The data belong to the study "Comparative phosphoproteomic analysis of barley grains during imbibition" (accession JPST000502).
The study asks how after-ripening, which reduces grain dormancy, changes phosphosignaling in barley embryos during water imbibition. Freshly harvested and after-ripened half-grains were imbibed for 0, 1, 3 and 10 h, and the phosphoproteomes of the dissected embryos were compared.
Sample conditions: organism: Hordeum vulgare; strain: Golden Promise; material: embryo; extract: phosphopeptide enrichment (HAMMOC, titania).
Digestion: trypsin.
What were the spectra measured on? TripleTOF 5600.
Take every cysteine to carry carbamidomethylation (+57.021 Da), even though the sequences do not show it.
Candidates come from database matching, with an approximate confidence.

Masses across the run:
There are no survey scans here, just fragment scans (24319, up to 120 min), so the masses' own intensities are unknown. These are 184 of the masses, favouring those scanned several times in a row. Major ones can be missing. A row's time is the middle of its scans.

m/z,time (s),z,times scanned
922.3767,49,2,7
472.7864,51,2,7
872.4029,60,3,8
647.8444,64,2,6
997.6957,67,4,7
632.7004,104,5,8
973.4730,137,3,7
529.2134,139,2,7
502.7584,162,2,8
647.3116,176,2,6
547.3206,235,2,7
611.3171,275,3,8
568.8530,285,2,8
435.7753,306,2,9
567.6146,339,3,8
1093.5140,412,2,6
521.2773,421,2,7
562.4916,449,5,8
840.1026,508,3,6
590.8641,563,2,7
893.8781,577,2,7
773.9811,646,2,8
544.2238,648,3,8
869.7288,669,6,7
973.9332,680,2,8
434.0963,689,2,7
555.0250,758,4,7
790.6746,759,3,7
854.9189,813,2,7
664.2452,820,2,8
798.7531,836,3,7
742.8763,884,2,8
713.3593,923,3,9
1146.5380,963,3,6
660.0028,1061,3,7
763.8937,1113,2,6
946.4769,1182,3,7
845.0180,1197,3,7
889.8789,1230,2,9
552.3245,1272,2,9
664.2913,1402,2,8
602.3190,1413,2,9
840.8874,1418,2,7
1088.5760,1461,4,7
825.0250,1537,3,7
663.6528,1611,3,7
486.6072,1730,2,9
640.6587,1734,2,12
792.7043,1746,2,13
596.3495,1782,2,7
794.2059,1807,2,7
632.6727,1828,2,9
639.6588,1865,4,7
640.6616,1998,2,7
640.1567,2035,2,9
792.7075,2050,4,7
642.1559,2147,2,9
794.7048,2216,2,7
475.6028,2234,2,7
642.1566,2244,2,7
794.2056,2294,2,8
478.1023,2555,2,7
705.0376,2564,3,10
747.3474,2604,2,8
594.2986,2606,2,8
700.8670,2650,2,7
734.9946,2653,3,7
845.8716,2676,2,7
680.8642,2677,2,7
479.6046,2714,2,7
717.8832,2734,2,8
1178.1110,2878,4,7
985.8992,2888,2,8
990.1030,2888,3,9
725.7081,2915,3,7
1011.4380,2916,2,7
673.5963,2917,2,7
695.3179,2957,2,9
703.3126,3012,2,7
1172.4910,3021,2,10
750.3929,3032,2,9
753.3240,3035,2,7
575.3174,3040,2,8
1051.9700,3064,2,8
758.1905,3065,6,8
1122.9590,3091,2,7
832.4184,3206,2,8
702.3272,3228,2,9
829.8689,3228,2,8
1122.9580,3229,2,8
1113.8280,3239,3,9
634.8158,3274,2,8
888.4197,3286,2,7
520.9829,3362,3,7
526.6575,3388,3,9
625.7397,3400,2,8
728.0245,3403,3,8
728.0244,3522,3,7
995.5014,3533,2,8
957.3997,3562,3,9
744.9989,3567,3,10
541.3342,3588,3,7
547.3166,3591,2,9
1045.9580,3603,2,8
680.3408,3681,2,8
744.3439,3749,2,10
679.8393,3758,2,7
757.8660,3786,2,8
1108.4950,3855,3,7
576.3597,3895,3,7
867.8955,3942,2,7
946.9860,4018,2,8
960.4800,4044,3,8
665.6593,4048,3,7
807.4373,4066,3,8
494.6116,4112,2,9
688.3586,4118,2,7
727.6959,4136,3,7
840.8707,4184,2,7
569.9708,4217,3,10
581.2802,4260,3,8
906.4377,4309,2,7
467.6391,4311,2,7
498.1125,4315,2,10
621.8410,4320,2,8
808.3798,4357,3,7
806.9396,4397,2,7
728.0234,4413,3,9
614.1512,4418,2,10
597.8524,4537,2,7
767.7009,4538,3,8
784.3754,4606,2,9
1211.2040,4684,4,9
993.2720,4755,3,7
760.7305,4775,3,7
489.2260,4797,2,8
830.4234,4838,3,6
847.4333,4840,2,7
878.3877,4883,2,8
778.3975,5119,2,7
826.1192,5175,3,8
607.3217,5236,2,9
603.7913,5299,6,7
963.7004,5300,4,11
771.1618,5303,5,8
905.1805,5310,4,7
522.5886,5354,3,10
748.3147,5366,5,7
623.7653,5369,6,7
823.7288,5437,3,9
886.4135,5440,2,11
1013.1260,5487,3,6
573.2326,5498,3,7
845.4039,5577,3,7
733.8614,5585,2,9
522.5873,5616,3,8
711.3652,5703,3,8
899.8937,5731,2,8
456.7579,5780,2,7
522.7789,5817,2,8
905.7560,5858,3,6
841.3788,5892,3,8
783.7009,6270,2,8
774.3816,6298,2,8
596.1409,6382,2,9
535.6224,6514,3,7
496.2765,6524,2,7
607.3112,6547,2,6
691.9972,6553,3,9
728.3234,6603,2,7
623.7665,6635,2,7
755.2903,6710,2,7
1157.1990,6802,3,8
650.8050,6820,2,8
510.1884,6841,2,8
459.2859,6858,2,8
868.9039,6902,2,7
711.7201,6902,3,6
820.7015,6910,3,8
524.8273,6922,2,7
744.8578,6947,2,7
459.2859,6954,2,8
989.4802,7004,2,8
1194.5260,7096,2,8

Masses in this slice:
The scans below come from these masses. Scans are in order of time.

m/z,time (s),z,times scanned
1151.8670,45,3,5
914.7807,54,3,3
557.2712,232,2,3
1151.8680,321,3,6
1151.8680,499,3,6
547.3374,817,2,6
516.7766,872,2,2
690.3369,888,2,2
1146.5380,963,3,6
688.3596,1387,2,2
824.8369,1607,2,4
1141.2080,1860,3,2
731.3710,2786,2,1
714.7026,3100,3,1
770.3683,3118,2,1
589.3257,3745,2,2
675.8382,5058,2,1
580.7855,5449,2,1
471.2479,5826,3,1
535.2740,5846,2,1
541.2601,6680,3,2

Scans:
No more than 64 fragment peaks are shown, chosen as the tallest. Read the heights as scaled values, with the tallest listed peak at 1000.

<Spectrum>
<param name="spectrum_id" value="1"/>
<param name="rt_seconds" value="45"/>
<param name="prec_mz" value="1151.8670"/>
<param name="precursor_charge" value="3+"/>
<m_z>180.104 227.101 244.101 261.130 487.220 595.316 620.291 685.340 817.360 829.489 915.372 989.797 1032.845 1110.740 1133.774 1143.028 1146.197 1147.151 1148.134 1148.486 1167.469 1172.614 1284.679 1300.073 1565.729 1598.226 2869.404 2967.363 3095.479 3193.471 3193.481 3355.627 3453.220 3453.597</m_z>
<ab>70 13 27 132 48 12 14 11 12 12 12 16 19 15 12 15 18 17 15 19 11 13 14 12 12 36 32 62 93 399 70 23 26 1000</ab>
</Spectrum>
Match: LM[+15.9949]PEPTAVALLYAQQQQQLM[+15.9949]HDNMGS[+79.9663]GIEK, low, 60%
Fragment matches: p (3453.597), y28 (3193.471), b2 (261.130), y28-H3PO4 (3095.479), y26 (2967.363), b4 (487.220), y26-H3PO4 (2869.404), p-NH3+++ (1146.197), y8 (915.372), y22++ (1300.073), y10 (1167.469)

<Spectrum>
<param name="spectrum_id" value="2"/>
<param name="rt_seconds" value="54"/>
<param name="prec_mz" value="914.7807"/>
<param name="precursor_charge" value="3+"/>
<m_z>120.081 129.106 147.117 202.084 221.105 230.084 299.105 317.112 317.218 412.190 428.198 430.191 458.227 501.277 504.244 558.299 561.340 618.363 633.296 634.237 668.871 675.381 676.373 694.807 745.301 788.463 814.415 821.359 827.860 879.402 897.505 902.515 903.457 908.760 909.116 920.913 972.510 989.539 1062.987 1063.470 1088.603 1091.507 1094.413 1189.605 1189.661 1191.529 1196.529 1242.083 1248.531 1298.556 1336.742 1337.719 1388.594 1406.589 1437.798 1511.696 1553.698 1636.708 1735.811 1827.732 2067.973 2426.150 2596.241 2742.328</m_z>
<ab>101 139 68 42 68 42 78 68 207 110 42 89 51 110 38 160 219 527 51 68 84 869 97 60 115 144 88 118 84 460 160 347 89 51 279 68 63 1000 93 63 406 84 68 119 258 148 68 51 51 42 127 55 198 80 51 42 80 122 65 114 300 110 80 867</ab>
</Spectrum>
Match: DNSLKPEDYEGGTFTVSNLGGPFGIK, high, 99%
Fragment matches: y10 (989.539), y7 (675.381), p (2742.328), y6 (618.363), y11 (1088.603), y9 (902.515), b19 (2067.973), p-NH3+++ (909.116), y12 (1189.661), y5 (561.340), y3 (317.218), b13-H2O (1388.594), b5 (558.299), b10 (1191.529), y8 (788.463), y13 (1336.742), b15-H2O (1636.708), b4-H2O (412.190), b23 (2426.150), imm F (120.081), b20++ (1062.987), b4 (430.191), y13++ (668.871), b15++ (827.860), b21++ (1091.507), b14 (1553.698), b25 (2596.241), b13 (1406.589), int. PEDYE (634.237), b3 (317.112), b17++ (920.913), b16-H2O (1735.811), y10-NH3 (972.510), b13-H2O++ (694.807), p-H2O+++ (908.760), b24++ (1242.083), b11 (1248.531), y14 (1437.798), a2 (202.084)

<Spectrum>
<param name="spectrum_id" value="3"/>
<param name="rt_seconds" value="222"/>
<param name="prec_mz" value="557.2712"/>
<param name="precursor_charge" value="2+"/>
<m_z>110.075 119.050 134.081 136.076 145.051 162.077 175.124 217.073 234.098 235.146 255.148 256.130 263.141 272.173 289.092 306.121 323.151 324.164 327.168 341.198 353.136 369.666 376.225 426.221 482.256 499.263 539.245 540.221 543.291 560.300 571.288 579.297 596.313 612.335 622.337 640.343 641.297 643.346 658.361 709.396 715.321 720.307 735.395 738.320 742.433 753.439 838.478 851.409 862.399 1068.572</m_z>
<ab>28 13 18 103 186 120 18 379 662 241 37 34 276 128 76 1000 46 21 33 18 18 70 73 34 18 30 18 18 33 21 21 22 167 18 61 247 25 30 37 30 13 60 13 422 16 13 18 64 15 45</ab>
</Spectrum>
Match: VYIPTTS[+79.9663]PR, fairly high, 95%
Fragment matches: y6 (738.320), b2 (263.141), y6-H3PO4 (640.343), a2 (235.146), y2 (272.173), imm Y (136.076), b3 (376.225), y6++ (369.666), y7 (851.409), y6-H2O (720.307), y2-NH3 (255.148), y5-H3PO4 (543.291), y3-H3PO4 (341.198), y4 (540.221)

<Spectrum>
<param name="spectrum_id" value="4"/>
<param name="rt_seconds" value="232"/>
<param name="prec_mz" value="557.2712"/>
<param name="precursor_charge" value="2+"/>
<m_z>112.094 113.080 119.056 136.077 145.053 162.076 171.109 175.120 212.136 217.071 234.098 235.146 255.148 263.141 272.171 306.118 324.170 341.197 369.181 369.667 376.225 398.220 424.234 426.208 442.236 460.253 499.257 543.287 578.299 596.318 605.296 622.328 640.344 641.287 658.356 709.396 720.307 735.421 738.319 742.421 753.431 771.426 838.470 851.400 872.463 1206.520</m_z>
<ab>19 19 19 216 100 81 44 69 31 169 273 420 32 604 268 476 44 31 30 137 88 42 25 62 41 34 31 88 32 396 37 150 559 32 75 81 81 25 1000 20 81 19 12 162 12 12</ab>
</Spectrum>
Same precursor as scan 3 and at about the same time. Shared peaks include scan 3's b2, b3, y2, y6, y6++ and y7.
Match: VYIPTTS[+79.9663]PR, fairly high, 85% or VYIPT[+79.9663]TSPR, very low, 5% or VYIPTT[+79.9663]SPR, very low, 5%
Fragment matches for the leading candidate: y6 (738.319), b2 (263.141), y6-H3PO4 (640.344), a2 (235.146), y2 (272.171), imm Y (136.077), y7 (851.400), y6++ (369.667), y5-H3PO4 (543.287), b3 (376.225), y7-H3PO4 (753.431), y6-H2O (720.307), y1 (175.120), y7++ (426.208), y4-H3PO4 (442.236), y2-NH3 (255.148), y3-H3PO4 (341.197)

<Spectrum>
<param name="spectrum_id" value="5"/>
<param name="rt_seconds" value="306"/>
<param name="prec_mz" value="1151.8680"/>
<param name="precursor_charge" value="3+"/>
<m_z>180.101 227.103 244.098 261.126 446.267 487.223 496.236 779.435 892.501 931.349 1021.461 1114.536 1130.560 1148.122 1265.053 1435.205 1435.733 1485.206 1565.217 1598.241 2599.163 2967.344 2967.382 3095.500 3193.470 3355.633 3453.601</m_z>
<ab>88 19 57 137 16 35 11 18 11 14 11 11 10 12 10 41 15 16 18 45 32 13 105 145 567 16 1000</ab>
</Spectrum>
Match: LM[+15.9949]PEPTAVALLYAQQQQQLMHDNM[+15.9949]GS[+79.9663]GIEK, low, 45% or LM[+15.9949]PEPTAVALLYAQQQQQLM[+15.9949]HDNMGS[+79.9663]GIEK, very low, 10%
Fragment matches for the leading candidate: p (3453.601), y28 (3193.470), y28-H3PO4 (3095.500), b2 (261.126), y26 (2967.382), y26-H3PO4++ (1435.205), b4 (487.223), y22 (2599.163), int. PE (227.103), y4 (446.267), y8 (931.349)

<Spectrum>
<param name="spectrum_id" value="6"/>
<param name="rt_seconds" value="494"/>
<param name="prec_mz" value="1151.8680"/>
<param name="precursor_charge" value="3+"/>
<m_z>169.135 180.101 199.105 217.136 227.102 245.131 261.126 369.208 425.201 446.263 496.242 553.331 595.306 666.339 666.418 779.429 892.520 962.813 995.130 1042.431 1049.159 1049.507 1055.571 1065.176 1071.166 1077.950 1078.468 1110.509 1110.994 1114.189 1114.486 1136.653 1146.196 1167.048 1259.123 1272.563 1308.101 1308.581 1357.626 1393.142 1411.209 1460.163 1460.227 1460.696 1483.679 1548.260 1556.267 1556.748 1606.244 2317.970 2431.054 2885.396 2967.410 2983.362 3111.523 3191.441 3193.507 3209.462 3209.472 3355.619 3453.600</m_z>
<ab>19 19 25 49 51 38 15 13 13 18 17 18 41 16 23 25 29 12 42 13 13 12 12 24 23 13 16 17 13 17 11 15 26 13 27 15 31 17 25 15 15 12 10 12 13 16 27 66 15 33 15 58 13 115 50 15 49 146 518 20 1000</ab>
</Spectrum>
Match: LMPEPTAVALLYAQQQQQLM[+15.9949]HDNM[+15.9949]GS[+79.9663]GIEK, fairly high, 90%
Fragment matches: p (3453.600), b29-H3PO4 (3209.472), y28 (3209.462), y26 (2983.362), y26-H3PO4 (2885.396), int. PE (227.102), y28-H3PO4 (3111.523), a2 (217.136), int. PEPTAV (595.306), b2 (245.131), y19 (2317.970), y22++ (1308.101), y28-H3PO4++ (1556.267), p-NH3+++ (1146.196), y23++ (1357.626), y4 (446.263), int. PEPTA (496.242), y19-H3PO4++ (1110.509), y24++ (1393.142), y20 (2431.054), y21++ (1272.563), int. LM[+15.9949] (261.126), b11 (1136.653), y28-H2O (3191.441), b27-H3PO4 (2967.410), y26-NH3++ (1483.679), y17++ (1042.431), int. PEPT (425.201), y18++ (1077.950), y20-H3PO4++ (1167.048)

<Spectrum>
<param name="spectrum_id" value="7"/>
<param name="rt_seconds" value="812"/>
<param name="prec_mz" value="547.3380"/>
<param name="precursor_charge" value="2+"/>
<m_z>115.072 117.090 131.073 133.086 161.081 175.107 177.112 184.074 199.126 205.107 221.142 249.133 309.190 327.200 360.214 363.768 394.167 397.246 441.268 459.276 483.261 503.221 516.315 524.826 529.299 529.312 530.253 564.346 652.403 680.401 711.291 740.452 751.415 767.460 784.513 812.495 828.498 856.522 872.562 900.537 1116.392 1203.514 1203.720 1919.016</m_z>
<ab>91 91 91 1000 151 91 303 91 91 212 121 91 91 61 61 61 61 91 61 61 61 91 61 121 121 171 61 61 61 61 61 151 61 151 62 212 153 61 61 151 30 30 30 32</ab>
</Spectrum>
Match: not identified

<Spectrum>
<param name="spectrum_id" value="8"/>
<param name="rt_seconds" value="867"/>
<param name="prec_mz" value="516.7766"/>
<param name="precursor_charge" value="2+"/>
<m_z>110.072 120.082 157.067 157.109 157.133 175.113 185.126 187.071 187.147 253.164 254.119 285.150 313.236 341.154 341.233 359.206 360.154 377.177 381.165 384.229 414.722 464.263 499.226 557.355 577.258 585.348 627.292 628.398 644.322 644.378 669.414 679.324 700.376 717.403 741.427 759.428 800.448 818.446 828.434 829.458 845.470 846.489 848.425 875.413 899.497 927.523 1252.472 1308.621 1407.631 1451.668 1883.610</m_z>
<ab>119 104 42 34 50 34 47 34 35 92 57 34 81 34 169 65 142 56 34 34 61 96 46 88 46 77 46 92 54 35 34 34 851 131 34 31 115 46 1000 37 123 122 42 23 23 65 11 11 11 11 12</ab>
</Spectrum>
Match: ALRPFDQVS, high, 99%
Fragment matches: b7 (828.434), b6 (700.376), b3 (341.233), int. PFD (360.154), imm F (120.082), b8++ (464.263), a5 (557.355), a3 (313.236), b5 (585.348), b8 (927.523), b7++ (414.722), a2 (157.133), b2 (185.126), y5-H2O (577.258), y7 (848.425)

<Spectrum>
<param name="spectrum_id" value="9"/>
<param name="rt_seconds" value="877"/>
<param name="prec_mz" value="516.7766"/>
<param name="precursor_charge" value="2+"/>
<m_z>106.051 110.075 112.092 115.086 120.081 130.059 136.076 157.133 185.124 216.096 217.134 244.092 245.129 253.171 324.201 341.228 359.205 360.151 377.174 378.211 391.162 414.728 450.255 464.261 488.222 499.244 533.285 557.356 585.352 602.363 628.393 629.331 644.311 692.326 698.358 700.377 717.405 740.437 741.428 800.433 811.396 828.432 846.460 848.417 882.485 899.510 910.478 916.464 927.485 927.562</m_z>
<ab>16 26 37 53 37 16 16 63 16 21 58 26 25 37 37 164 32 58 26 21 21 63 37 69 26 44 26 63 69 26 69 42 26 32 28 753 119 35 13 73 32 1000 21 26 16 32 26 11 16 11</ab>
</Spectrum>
Same precursor as scan 8 and at about the same time. Recurring here: that scan's b3, b5, b6, b7, b7++, b8++ and y7.
Match: ALRPFDQVS, high, 99%
Fragment matches: b7 (828.432), b6 (700.377), b3 (341.228), b8++ (464.261), b5 (585.352), a2 (157.133), b7++ (414.728), a5 (557.356), int. PF-CO (217.134), imm F (120.081), b3-NH3 (324.201), y6 (692.326), b7-NH3 (811.396), int. DQ (244.092), y7 (848.417), b8-NH3 (910.478), int. PF (245.129), int. DQ-CO (216.096), int. FDQ (391.162), y1 (106.051)

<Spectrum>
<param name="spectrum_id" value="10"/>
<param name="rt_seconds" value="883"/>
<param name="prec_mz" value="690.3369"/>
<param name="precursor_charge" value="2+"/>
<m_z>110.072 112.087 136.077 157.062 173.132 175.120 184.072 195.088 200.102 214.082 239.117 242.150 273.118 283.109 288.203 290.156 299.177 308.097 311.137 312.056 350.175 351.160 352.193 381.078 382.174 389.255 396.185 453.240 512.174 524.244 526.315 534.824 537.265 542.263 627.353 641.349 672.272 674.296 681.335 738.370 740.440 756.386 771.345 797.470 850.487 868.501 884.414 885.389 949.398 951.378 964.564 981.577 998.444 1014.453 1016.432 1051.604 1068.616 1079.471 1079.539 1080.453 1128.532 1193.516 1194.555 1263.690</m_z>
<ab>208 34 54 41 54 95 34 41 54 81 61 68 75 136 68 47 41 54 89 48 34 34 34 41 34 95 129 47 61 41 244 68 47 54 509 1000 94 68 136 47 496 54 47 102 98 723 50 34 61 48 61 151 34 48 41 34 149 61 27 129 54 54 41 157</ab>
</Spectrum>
Match: SGS[+79.9663]SLQLTHTLR, low, 50% or S[+79.9663]GSSLQLTHTLR, low, 50%
Fragment matches for the leading candidate: p-H3PO4++ (641.349), y7 (868.501), y5 (627.353), y6 (740.440), y4 (526.315), imm H (110.072), y8 (981.577), y9 (1068.616), p-H2O++ (681.335), y7-H2O (850.487), y3 (389.255), y1 (175.120), b3-H3PO4 (214.082), int. LQ (242.150), y2 (288.203), b5 (512.174), y8-NH3 (964.564), b6-H3PO4 (542.263), b8-H3PO4 (756.386), b3 (312.056), b4-H2O (381.078), imm R-NH3 (112.087), y9-NH3 (1051.604)

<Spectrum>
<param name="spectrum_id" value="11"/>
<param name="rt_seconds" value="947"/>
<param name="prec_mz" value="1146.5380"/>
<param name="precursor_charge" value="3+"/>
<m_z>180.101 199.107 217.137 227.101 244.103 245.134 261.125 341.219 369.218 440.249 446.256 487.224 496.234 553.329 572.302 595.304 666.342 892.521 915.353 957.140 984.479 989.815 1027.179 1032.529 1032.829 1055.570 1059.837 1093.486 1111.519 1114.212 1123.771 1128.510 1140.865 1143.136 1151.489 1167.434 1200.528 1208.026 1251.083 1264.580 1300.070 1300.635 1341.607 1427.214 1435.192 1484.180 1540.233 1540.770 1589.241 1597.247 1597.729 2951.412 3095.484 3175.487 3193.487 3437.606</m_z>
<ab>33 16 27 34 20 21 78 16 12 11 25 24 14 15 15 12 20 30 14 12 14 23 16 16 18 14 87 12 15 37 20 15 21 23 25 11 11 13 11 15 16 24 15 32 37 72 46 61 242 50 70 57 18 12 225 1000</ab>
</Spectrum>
Against scan 6, the neutral mass is about 15.99 Da lighter. Recurring here: that scan's b2 and y4. Moved by the same mass, divided by the ion's charge: scan 6's y21++ to 1264.580, y28 to 3193.487.
Match: LMPEPTAVALLYAQQQQQLM[+15.9949]HDNMGS[+79.9663]GIEK, fairly high, 85%
Fragment matches: p (3437.606), y28 (3193.487), y26++ (1484.180), b27-H3PO4 (2951.412), y28++ (1597.247), y26-H3PO4++ (1435.192), a2 (217.137), y4 (446.256), y19++ (1151.489), y23-H3PO4++ (1300.635), b2 (245.134), p-NH3+++ (1140.865), y28-H3PO4 (3095.484), y22++ (1300.070), y21++ (1264.580), y6-H3PO4 (572.302), y8 (915.353), y20++ (1208.026), int. PEPTAV (595.304), y28-H2O (3175.487), int. PTAVA (440.249), y10 (1167.434), y22-H3PO4++ (1251.083)

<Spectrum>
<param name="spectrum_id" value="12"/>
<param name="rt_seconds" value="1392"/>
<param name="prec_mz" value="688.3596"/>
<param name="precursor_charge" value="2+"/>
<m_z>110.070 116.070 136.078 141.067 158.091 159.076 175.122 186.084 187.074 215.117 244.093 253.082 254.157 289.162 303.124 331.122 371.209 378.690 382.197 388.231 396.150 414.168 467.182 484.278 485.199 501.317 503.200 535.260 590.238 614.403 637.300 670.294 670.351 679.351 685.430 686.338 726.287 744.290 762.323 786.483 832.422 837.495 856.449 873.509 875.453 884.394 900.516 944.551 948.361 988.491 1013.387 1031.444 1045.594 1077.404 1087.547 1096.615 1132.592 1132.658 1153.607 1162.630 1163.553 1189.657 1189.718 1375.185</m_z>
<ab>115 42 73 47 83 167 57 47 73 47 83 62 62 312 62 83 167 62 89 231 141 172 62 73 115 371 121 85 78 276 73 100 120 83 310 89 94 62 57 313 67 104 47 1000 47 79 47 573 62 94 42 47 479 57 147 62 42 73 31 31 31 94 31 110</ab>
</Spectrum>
Match: DAGSTASTAILVGGR, high, 99%
Fragment matches: y9 (873.509), y10 (944.551), y11 (1045.594), y5 (501.317), y8 (786.483), y3 (289.162), y7 (685.430), y6 (614.403), y4 (388.231), b5-H2O (414.168), a2 (159.076), y4-NH3 (371.209), b12 (1087.547), b6 (503.200), b6-H2O (485.199), y13 (1189.657), b11 (988.491), p-H2O++ (679.351), y1-NH3 (158.091), b3 (244.093), b4 (331.122), b7 (590.238), b2 (187.074), y1 (175.122), b9 (762.323), y2-NH3 (215.117)

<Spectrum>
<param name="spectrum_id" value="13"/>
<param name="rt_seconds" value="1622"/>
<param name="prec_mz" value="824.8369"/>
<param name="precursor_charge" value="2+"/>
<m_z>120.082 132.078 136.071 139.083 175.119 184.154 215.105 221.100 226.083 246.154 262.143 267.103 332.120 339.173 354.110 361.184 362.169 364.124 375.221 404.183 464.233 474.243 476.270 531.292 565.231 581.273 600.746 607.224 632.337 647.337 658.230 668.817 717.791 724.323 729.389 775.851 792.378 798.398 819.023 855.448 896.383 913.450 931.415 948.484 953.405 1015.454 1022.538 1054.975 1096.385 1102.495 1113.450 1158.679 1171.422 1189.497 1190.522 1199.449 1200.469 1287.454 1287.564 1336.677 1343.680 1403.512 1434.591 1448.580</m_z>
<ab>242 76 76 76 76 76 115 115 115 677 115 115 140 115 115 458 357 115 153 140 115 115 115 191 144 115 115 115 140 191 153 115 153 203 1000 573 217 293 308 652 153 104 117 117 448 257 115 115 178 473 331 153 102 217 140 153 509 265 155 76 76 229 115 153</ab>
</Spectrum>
Match: VDFSSCGS[+79.9663]PTGLDAR, high, 99%
Fragment matches: y7 (729.389), y2 (246.154), y9-H3PO4 (855.448), p-H3PO4++ (775.851), y11 (1200.469), y11-H3PO4 (1102.495), y3 (361.184), y9 (953.405), b3 (362.169), y10 (1113.450), y8-H3PO4 (798.398), y10-H3PO4 (1015.454), imm F (120.082), b13 (1403.512), y5 (531.292), y13++ (717.791), y8 (896.383), y6 (632.337), b12-H3PO4 (1190.522), b2 (215.105), y11++ (600.746), y13 (1434.591), y1 (175.119)

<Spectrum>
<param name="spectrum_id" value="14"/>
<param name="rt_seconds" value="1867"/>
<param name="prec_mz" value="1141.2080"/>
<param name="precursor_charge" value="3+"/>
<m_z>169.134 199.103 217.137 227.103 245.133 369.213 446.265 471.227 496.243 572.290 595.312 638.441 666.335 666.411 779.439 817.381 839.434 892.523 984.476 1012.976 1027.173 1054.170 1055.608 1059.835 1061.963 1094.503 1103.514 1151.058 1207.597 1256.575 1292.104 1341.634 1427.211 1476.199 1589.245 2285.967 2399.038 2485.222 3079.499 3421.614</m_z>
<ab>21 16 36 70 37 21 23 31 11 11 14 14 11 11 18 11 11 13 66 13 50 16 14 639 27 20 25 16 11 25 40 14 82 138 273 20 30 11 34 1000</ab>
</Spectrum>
Compared with scan 11, this peptide measures about 15.99 Da lighter. Recurring here: scan 11's b2 and y4. Moved by the same mass, divided by the ion's charge: scan 11's y21++ to 1256.575, y26++ to 1476.199, y28++ to 1589.245.
Match: LMPEPTAVALLYAQQQQQLMHDNMGS[+79.9663]GIEK, fairly high, 90%
Fragment matches: p (3421.614), y28+++ (1059.835), y28++ (1589.245), y26++ (1476.199), y26-H3PO4++ (1427.211), y22++ (1292.104), b2 (245.133), a2 (217.137), y28-H3PO4 (3079.499), b4 (471.227), y20 (2399.038), y18++ (1061.963), y21++ (1256.575), y29+++ (1103.514), y4 (446.265), int. PTAV (369.213), y19-H3PO4++ (1094.503), y19 (2285.967), y20-H3PO4++ (1151.058), int. PEPTAV (595.312), y23++ (1341.634), y18-H3PO4++ (1012.976), y22-H3PO4 (2485.222), b8 (839.434), y21-H3PO4++ (1207.597), int. PEPTA (496.243), y8-H3PO4 (817.381)

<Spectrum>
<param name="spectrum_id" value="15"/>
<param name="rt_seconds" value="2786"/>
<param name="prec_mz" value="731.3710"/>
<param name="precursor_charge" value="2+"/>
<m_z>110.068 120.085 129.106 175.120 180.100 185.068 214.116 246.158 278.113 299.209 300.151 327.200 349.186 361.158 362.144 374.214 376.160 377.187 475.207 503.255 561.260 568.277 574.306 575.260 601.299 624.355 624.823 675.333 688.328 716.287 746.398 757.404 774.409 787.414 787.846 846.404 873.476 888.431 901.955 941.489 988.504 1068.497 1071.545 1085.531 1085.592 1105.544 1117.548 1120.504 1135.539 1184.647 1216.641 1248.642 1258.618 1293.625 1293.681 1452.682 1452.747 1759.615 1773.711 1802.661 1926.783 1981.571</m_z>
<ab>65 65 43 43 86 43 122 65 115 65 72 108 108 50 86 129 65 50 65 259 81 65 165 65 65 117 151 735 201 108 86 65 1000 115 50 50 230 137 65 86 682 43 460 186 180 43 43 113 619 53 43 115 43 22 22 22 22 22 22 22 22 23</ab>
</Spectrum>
Match: GGVIM[+15.9949]DVVTAEQAR, high, 99%
Fragment matches: y7 (774.409), y6 (675.333), y9 (988.504), y10 (1135.539), y10-CH4SO (1071.545), y4 (503.255), y8 (873.476), b7 (688.328), y11++ (624.823), y3 (374.214), b3 (214.116), b8 (787.414), y11 (1248.642), b4 (327.200), b10-H2O (941.489), y2 (246.158), a4 (299.209), y10++ (568.277), y1 (175.120), y10-H2O (1117.548)

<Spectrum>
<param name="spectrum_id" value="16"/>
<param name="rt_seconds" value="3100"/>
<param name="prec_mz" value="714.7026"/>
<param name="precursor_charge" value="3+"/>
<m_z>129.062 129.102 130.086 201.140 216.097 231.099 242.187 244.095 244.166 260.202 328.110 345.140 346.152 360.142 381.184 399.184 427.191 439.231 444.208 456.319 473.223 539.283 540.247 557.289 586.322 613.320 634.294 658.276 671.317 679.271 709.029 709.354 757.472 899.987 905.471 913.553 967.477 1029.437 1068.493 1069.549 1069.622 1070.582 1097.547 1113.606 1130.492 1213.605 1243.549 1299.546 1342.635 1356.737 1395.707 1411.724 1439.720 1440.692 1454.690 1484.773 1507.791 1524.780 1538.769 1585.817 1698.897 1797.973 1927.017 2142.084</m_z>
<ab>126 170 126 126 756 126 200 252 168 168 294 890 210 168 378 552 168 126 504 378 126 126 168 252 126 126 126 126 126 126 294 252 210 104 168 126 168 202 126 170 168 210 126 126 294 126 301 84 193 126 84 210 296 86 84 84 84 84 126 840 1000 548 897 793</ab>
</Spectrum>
Match: TNEVLTEEIQERDEPVLK, fairly high, 90%
Fragment matches: y14 (1698.897), y16 (1927.017), b3 (345.140), y13 (1585.817), b2 (216.097), y15 (1797.973), b4 (444.208), y4 (456.319), b3-NH3 (328.110), p-NH3+++ (709.029), int. NE (244.095), b5 (557.289), y2-H2O (242.187), y1-H2O (129.102), y2 (260.202), int. TEE (360.142), b4-NH3 (427.191), y1-NH3 (130.086), int. TE (231.099), b5-H2O (539.283), y9 (1113.606), y12 (1484.773)

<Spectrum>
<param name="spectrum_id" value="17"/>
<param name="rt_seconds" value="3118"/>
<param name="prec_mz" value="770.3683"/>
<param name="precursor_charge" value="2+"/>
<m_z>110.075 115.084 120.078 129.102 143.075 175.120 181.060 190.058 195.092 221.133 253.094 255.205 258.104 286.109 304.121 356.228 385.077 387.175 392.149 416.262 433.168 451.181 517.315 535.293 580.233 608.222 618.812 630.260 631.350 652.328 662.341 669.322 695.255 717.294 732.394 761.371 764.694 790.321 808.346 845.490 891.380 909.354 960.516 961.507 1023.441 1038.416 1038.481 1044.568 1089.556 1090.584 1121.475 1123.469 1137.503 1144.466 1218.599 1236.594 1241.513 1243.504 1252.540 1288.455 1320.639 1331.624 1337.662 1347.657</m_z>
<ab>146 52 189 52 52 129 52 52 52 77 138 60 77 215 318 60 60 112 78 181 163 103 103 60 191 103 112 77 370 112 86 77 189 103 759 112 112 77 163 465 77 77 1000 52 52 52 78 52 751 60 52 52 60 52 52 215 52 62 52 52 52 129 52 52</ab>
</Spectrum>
Match: SDTFEDITNTQIR, high, 99%
Fragment matches: y8 (960.516), y6 (732.394), y9 (1089.556), y7 (845.490), y5 (631.350), b5 (580.233), imm F (120.078), b6 (695.255), y3 (416.262), b4-H2O (433.168), b7 (808.346), y1 (175.120), y10++ (618.812), p-H2O++ (761.371), b4 (451.181), y4 (517.315), int. FED (392.149), b7-H2O (790.321), b8-H2O (891.380), b9 (1023.441), y10-H2O (1218.599), b11 (1252.540), y11-NH3 (1320.639), y11 (1337.662)

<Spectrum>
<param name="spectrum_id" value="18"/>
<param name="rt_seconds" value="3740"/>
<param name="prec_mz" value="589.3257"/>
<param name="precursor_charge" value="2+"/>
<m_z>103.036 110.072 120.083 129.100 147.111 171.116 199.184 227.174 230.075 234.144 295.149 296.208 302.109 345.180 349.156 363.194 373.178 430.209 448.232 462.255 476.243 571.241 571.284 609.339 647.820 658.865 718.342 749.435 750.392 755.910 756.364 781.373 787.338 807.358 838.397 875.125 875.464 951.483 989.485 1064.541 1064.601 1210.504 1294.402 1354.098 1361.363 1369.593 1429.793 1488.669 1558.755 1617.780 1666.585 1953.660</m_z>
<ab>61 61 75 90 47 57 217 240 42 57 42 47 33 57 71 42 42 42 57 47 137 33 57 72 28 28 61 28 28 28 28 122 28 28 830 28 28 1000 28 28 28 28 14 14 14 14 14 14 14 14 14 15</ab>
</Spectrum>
Match: LLIGGDFVESK, high, 99%
Fragment matches: y9 (951.483), y8 (838.397), b2 (227.174), a2 (199.184), y9++ (476.243), y7 (781.373), imm F (120.083), y2 (234.144), y3-H2O (345.180), y1 (147.111), y4 (462.255), y3 (363.194)

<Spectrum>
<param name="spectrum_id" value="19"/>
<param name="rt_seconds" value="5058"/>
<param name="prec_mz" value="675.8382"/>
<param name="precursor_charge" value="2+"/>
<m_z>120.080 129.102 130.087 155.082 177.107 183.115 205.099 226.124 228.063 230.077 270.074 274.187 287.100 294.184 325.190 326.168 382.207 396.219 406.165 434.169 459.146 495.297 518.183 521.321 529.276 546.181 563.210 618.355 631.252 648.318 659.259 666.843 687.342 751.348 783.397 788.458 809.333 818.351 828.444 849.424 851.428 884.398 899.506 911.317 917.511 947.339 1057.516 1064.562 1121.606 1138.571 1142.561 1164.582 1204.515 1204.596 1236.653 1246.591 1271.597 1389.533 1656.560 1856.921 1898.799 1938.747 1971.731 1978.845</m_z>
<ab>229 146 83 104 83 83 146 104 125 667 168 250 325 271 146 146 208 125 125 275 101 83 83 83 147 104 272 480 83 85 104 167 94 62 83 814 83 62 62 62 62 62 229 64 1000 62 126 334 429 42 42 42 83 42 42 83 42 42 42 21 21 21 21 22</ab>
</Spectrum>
Match: NDGFEIGPQVFK, high, 99%
Fragment matches: y8 (917.511), y7 (788.458), b2 (230.077), y5 (618.355), y10 (1121.606), y9 (1064.562), b3 (287.100), b4 (434.169), b5 (563.210), y2 (294.184), imm F (120.080), y8-H2O (899.506), int. GPQV (382.207), b3-NH3 (270.074), p-H2O++ (666.843), y1-H2O (129.102), int. GF (205.099), int. PQV (325.190), b10 (1057.516), b6-NH3 (659.259), int. GP (155.082), b5-NH3 (546.181), y1-NH3 (130.087)

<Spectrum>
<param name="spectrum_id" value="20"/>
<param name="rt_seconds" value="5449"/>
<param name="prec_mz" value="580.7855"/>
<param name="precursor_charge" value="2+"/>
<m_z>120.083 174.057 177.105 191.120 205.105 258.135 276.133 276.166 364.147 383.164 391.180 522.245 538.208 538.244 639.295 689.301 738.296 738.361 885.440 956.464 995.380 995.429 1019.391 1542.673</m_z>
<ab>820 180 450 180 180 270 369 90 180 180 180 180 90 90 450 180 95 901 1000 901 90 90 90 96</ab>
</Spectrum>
Match: GFAFVTFDEK, high, 99%
Fragment matches: y6 (738.361), y8 (956.464), y5 (639.295), b3 (276.133), int. TFD (364.147), y3 (391.180), y4 (538.244)

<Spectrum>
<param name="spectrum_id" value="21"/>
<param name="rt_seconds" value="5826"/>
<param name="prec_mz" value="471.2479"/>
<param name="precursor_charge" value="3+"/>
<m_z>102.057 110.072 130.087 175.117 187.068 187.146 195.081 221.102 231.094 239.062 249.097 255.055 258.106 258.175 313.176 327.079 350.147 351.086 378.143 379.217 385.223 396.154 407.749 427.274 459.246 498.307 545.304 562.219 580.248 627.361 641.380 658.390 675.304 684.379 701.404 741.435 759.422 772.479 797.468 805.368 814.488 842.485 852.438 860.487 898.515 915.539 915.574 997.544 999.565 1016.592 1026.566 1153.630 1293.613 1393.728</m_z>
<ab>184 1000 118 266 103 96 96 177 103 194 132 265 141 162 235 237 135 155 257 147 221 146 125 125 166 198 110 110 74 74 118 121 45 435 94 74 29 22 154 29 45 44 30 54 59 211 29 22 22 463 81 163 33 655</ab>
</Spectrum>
Match: EEHTTLGEALRR, high, 99%
Fragment matches: imm H (110.072), y9 (1016.592), y6-NH3 (684.379), y1 (175.117), b3-H2O (378.143), y10+++ (385.223), y8 (915.539), y4-NH3 (498.307), a1 (102.057), y10 (1153.630), y4++ (258.175), y7-NH3 (797.468), b3 (396.154), y7++ (407.749), y3-NH3 (427.274), a2 (231.094), y6 (701.404), y5-NH3 (627.361), y8-NH3 (898.515), y7 (814.488), y9-NH3 (999.565)

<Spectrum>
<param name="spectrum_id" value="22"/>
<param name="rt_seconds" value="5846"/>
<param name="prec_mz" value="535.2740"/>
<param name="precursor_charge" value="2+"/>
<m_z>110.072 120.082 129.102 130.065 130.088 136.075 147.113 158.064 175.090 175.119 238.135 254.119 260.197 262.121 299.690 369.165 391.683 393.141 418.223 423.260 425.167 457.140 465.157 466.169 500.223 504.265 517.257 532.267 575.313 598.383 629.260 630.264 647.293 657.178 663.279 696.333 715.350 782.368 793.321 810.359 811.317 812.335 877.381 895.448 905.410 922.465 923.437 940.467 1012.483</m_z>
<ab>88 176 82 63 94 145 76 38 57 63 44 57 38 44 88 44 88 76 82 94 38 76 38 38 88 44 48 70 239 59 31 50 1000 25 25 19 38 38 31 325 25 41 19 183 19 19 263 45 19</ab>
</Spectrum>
Match: FNRNDYLK, high, 99%
Fragment matches: b5 (647.293), b6 (810.359), b7 (923.437), a7 (895.448), imm F (120.082), imm Y (136.075), y3 (423.260), y1-NH3 (130.088), int. NRND (500.223), b3 (418.223), y1-H2O (129.102), y1 (147.113), int. NDY (393.141), b4 (532.267), b5-NH3 (630.264), b2 (262.121), y2 (260.197), b6-NH3 (793.321), b7-H2O (905.410), y7 (922.465)

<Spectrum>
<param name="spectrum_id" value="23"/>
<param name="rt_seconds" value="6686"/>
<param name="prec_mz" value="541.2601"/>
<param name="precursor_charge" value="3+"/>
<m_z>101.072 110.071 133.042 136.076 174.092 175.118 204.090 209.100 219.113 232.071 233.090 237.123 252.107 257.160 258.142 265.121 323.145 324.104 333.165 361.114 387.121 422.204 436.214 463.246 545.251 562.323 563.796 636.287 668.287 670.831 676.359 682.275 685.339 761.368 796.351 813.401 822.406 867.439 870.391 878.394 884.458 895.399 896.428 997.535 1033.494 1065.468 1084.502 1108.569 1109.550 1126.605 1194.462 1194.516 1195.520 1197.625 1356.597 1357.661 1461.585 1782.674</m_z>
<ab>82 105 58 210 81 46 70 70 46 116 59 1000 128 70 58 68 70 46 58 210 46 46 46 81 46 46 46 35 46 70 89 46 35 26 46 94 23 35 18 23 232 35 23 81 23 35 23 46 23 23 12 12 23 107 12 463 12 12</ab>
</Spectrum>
Match: TYCAEIAHNVSTQK, high, 99%
Fragment matches: a2 (237.123), y12 (1357.661), y8 (884.458), imm Y (136.076), int. HN (252.107), y11 (1197.625), imm H (110.071), y6 (676.359), imm Q (101.072), y4 (463.246), y9 (997.535), y2-H2O (257.160), int. AHN (323.145), b2 (265.121), imm C(cam) (133.042), y2-NH3 (258.142), int. YC (324.104), y5 (562.323), y10++ (563.796), y10-H2O (1108.569), y8-NH3 (867.439), y10-NH3 (1109.550), y10 (1126.605)

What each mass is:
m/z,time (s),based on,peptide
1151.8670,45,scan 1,LM[+15.9949]PEPTAVALLYAQQQQQLM[+15.9949]HDNMGS[+79.9663]GIEK (uncertain)
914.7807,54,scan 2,DNSLKPEDYEGGTFTVSNLGGPFGIK
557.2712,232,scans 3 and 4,VYIPTTS[+79.9663]PR
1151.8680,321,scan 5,LM[+15.9949]PEPTAVALLYAQQQQQLMHDNM[+15.9949]GS[+79.9663]GIEK (only a guess)
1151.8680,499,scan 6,LMPEPTAVALLYAQQQQQLM[+15.9949]HDNM[+15.9949]GS[+79.9663]GIEK
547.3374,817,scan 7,unknown
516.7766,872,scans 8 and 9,ALRPFDQVS
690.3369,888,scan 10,SGS[+79.9663]SLQLTHTLR (site uncertain)
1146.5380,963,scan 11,LMPEPTAVALLYAQQQQQLM[+15.9949]HDNMGS[+79.9663]GIEK
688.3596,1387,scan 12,DAGSTASTAILVGGR
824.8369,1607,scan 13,VDFSSCGS[+79.9663]PTGLDAR
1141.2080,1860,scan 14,LMPEPTAVALLYAQQQQQLMHDNMGS[+79.9663]GIEK
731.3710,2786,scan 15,GGVIM[+15.9949]DVVTAEQAR
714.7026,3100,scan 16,TNEVLTEEIQERDEPVLK
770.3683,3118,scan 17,SDTFEDITNTQIR
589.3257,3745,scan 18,LLIGGDFVESK
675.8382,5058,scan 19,NDGFEIGPQVFK
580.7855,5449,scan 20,GFAFVTFDEK
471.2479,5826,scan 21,EEHTTLGEALRR
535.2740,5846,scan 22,FNRNDYLK
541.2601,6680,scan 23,TYCAEIAHNVSTQK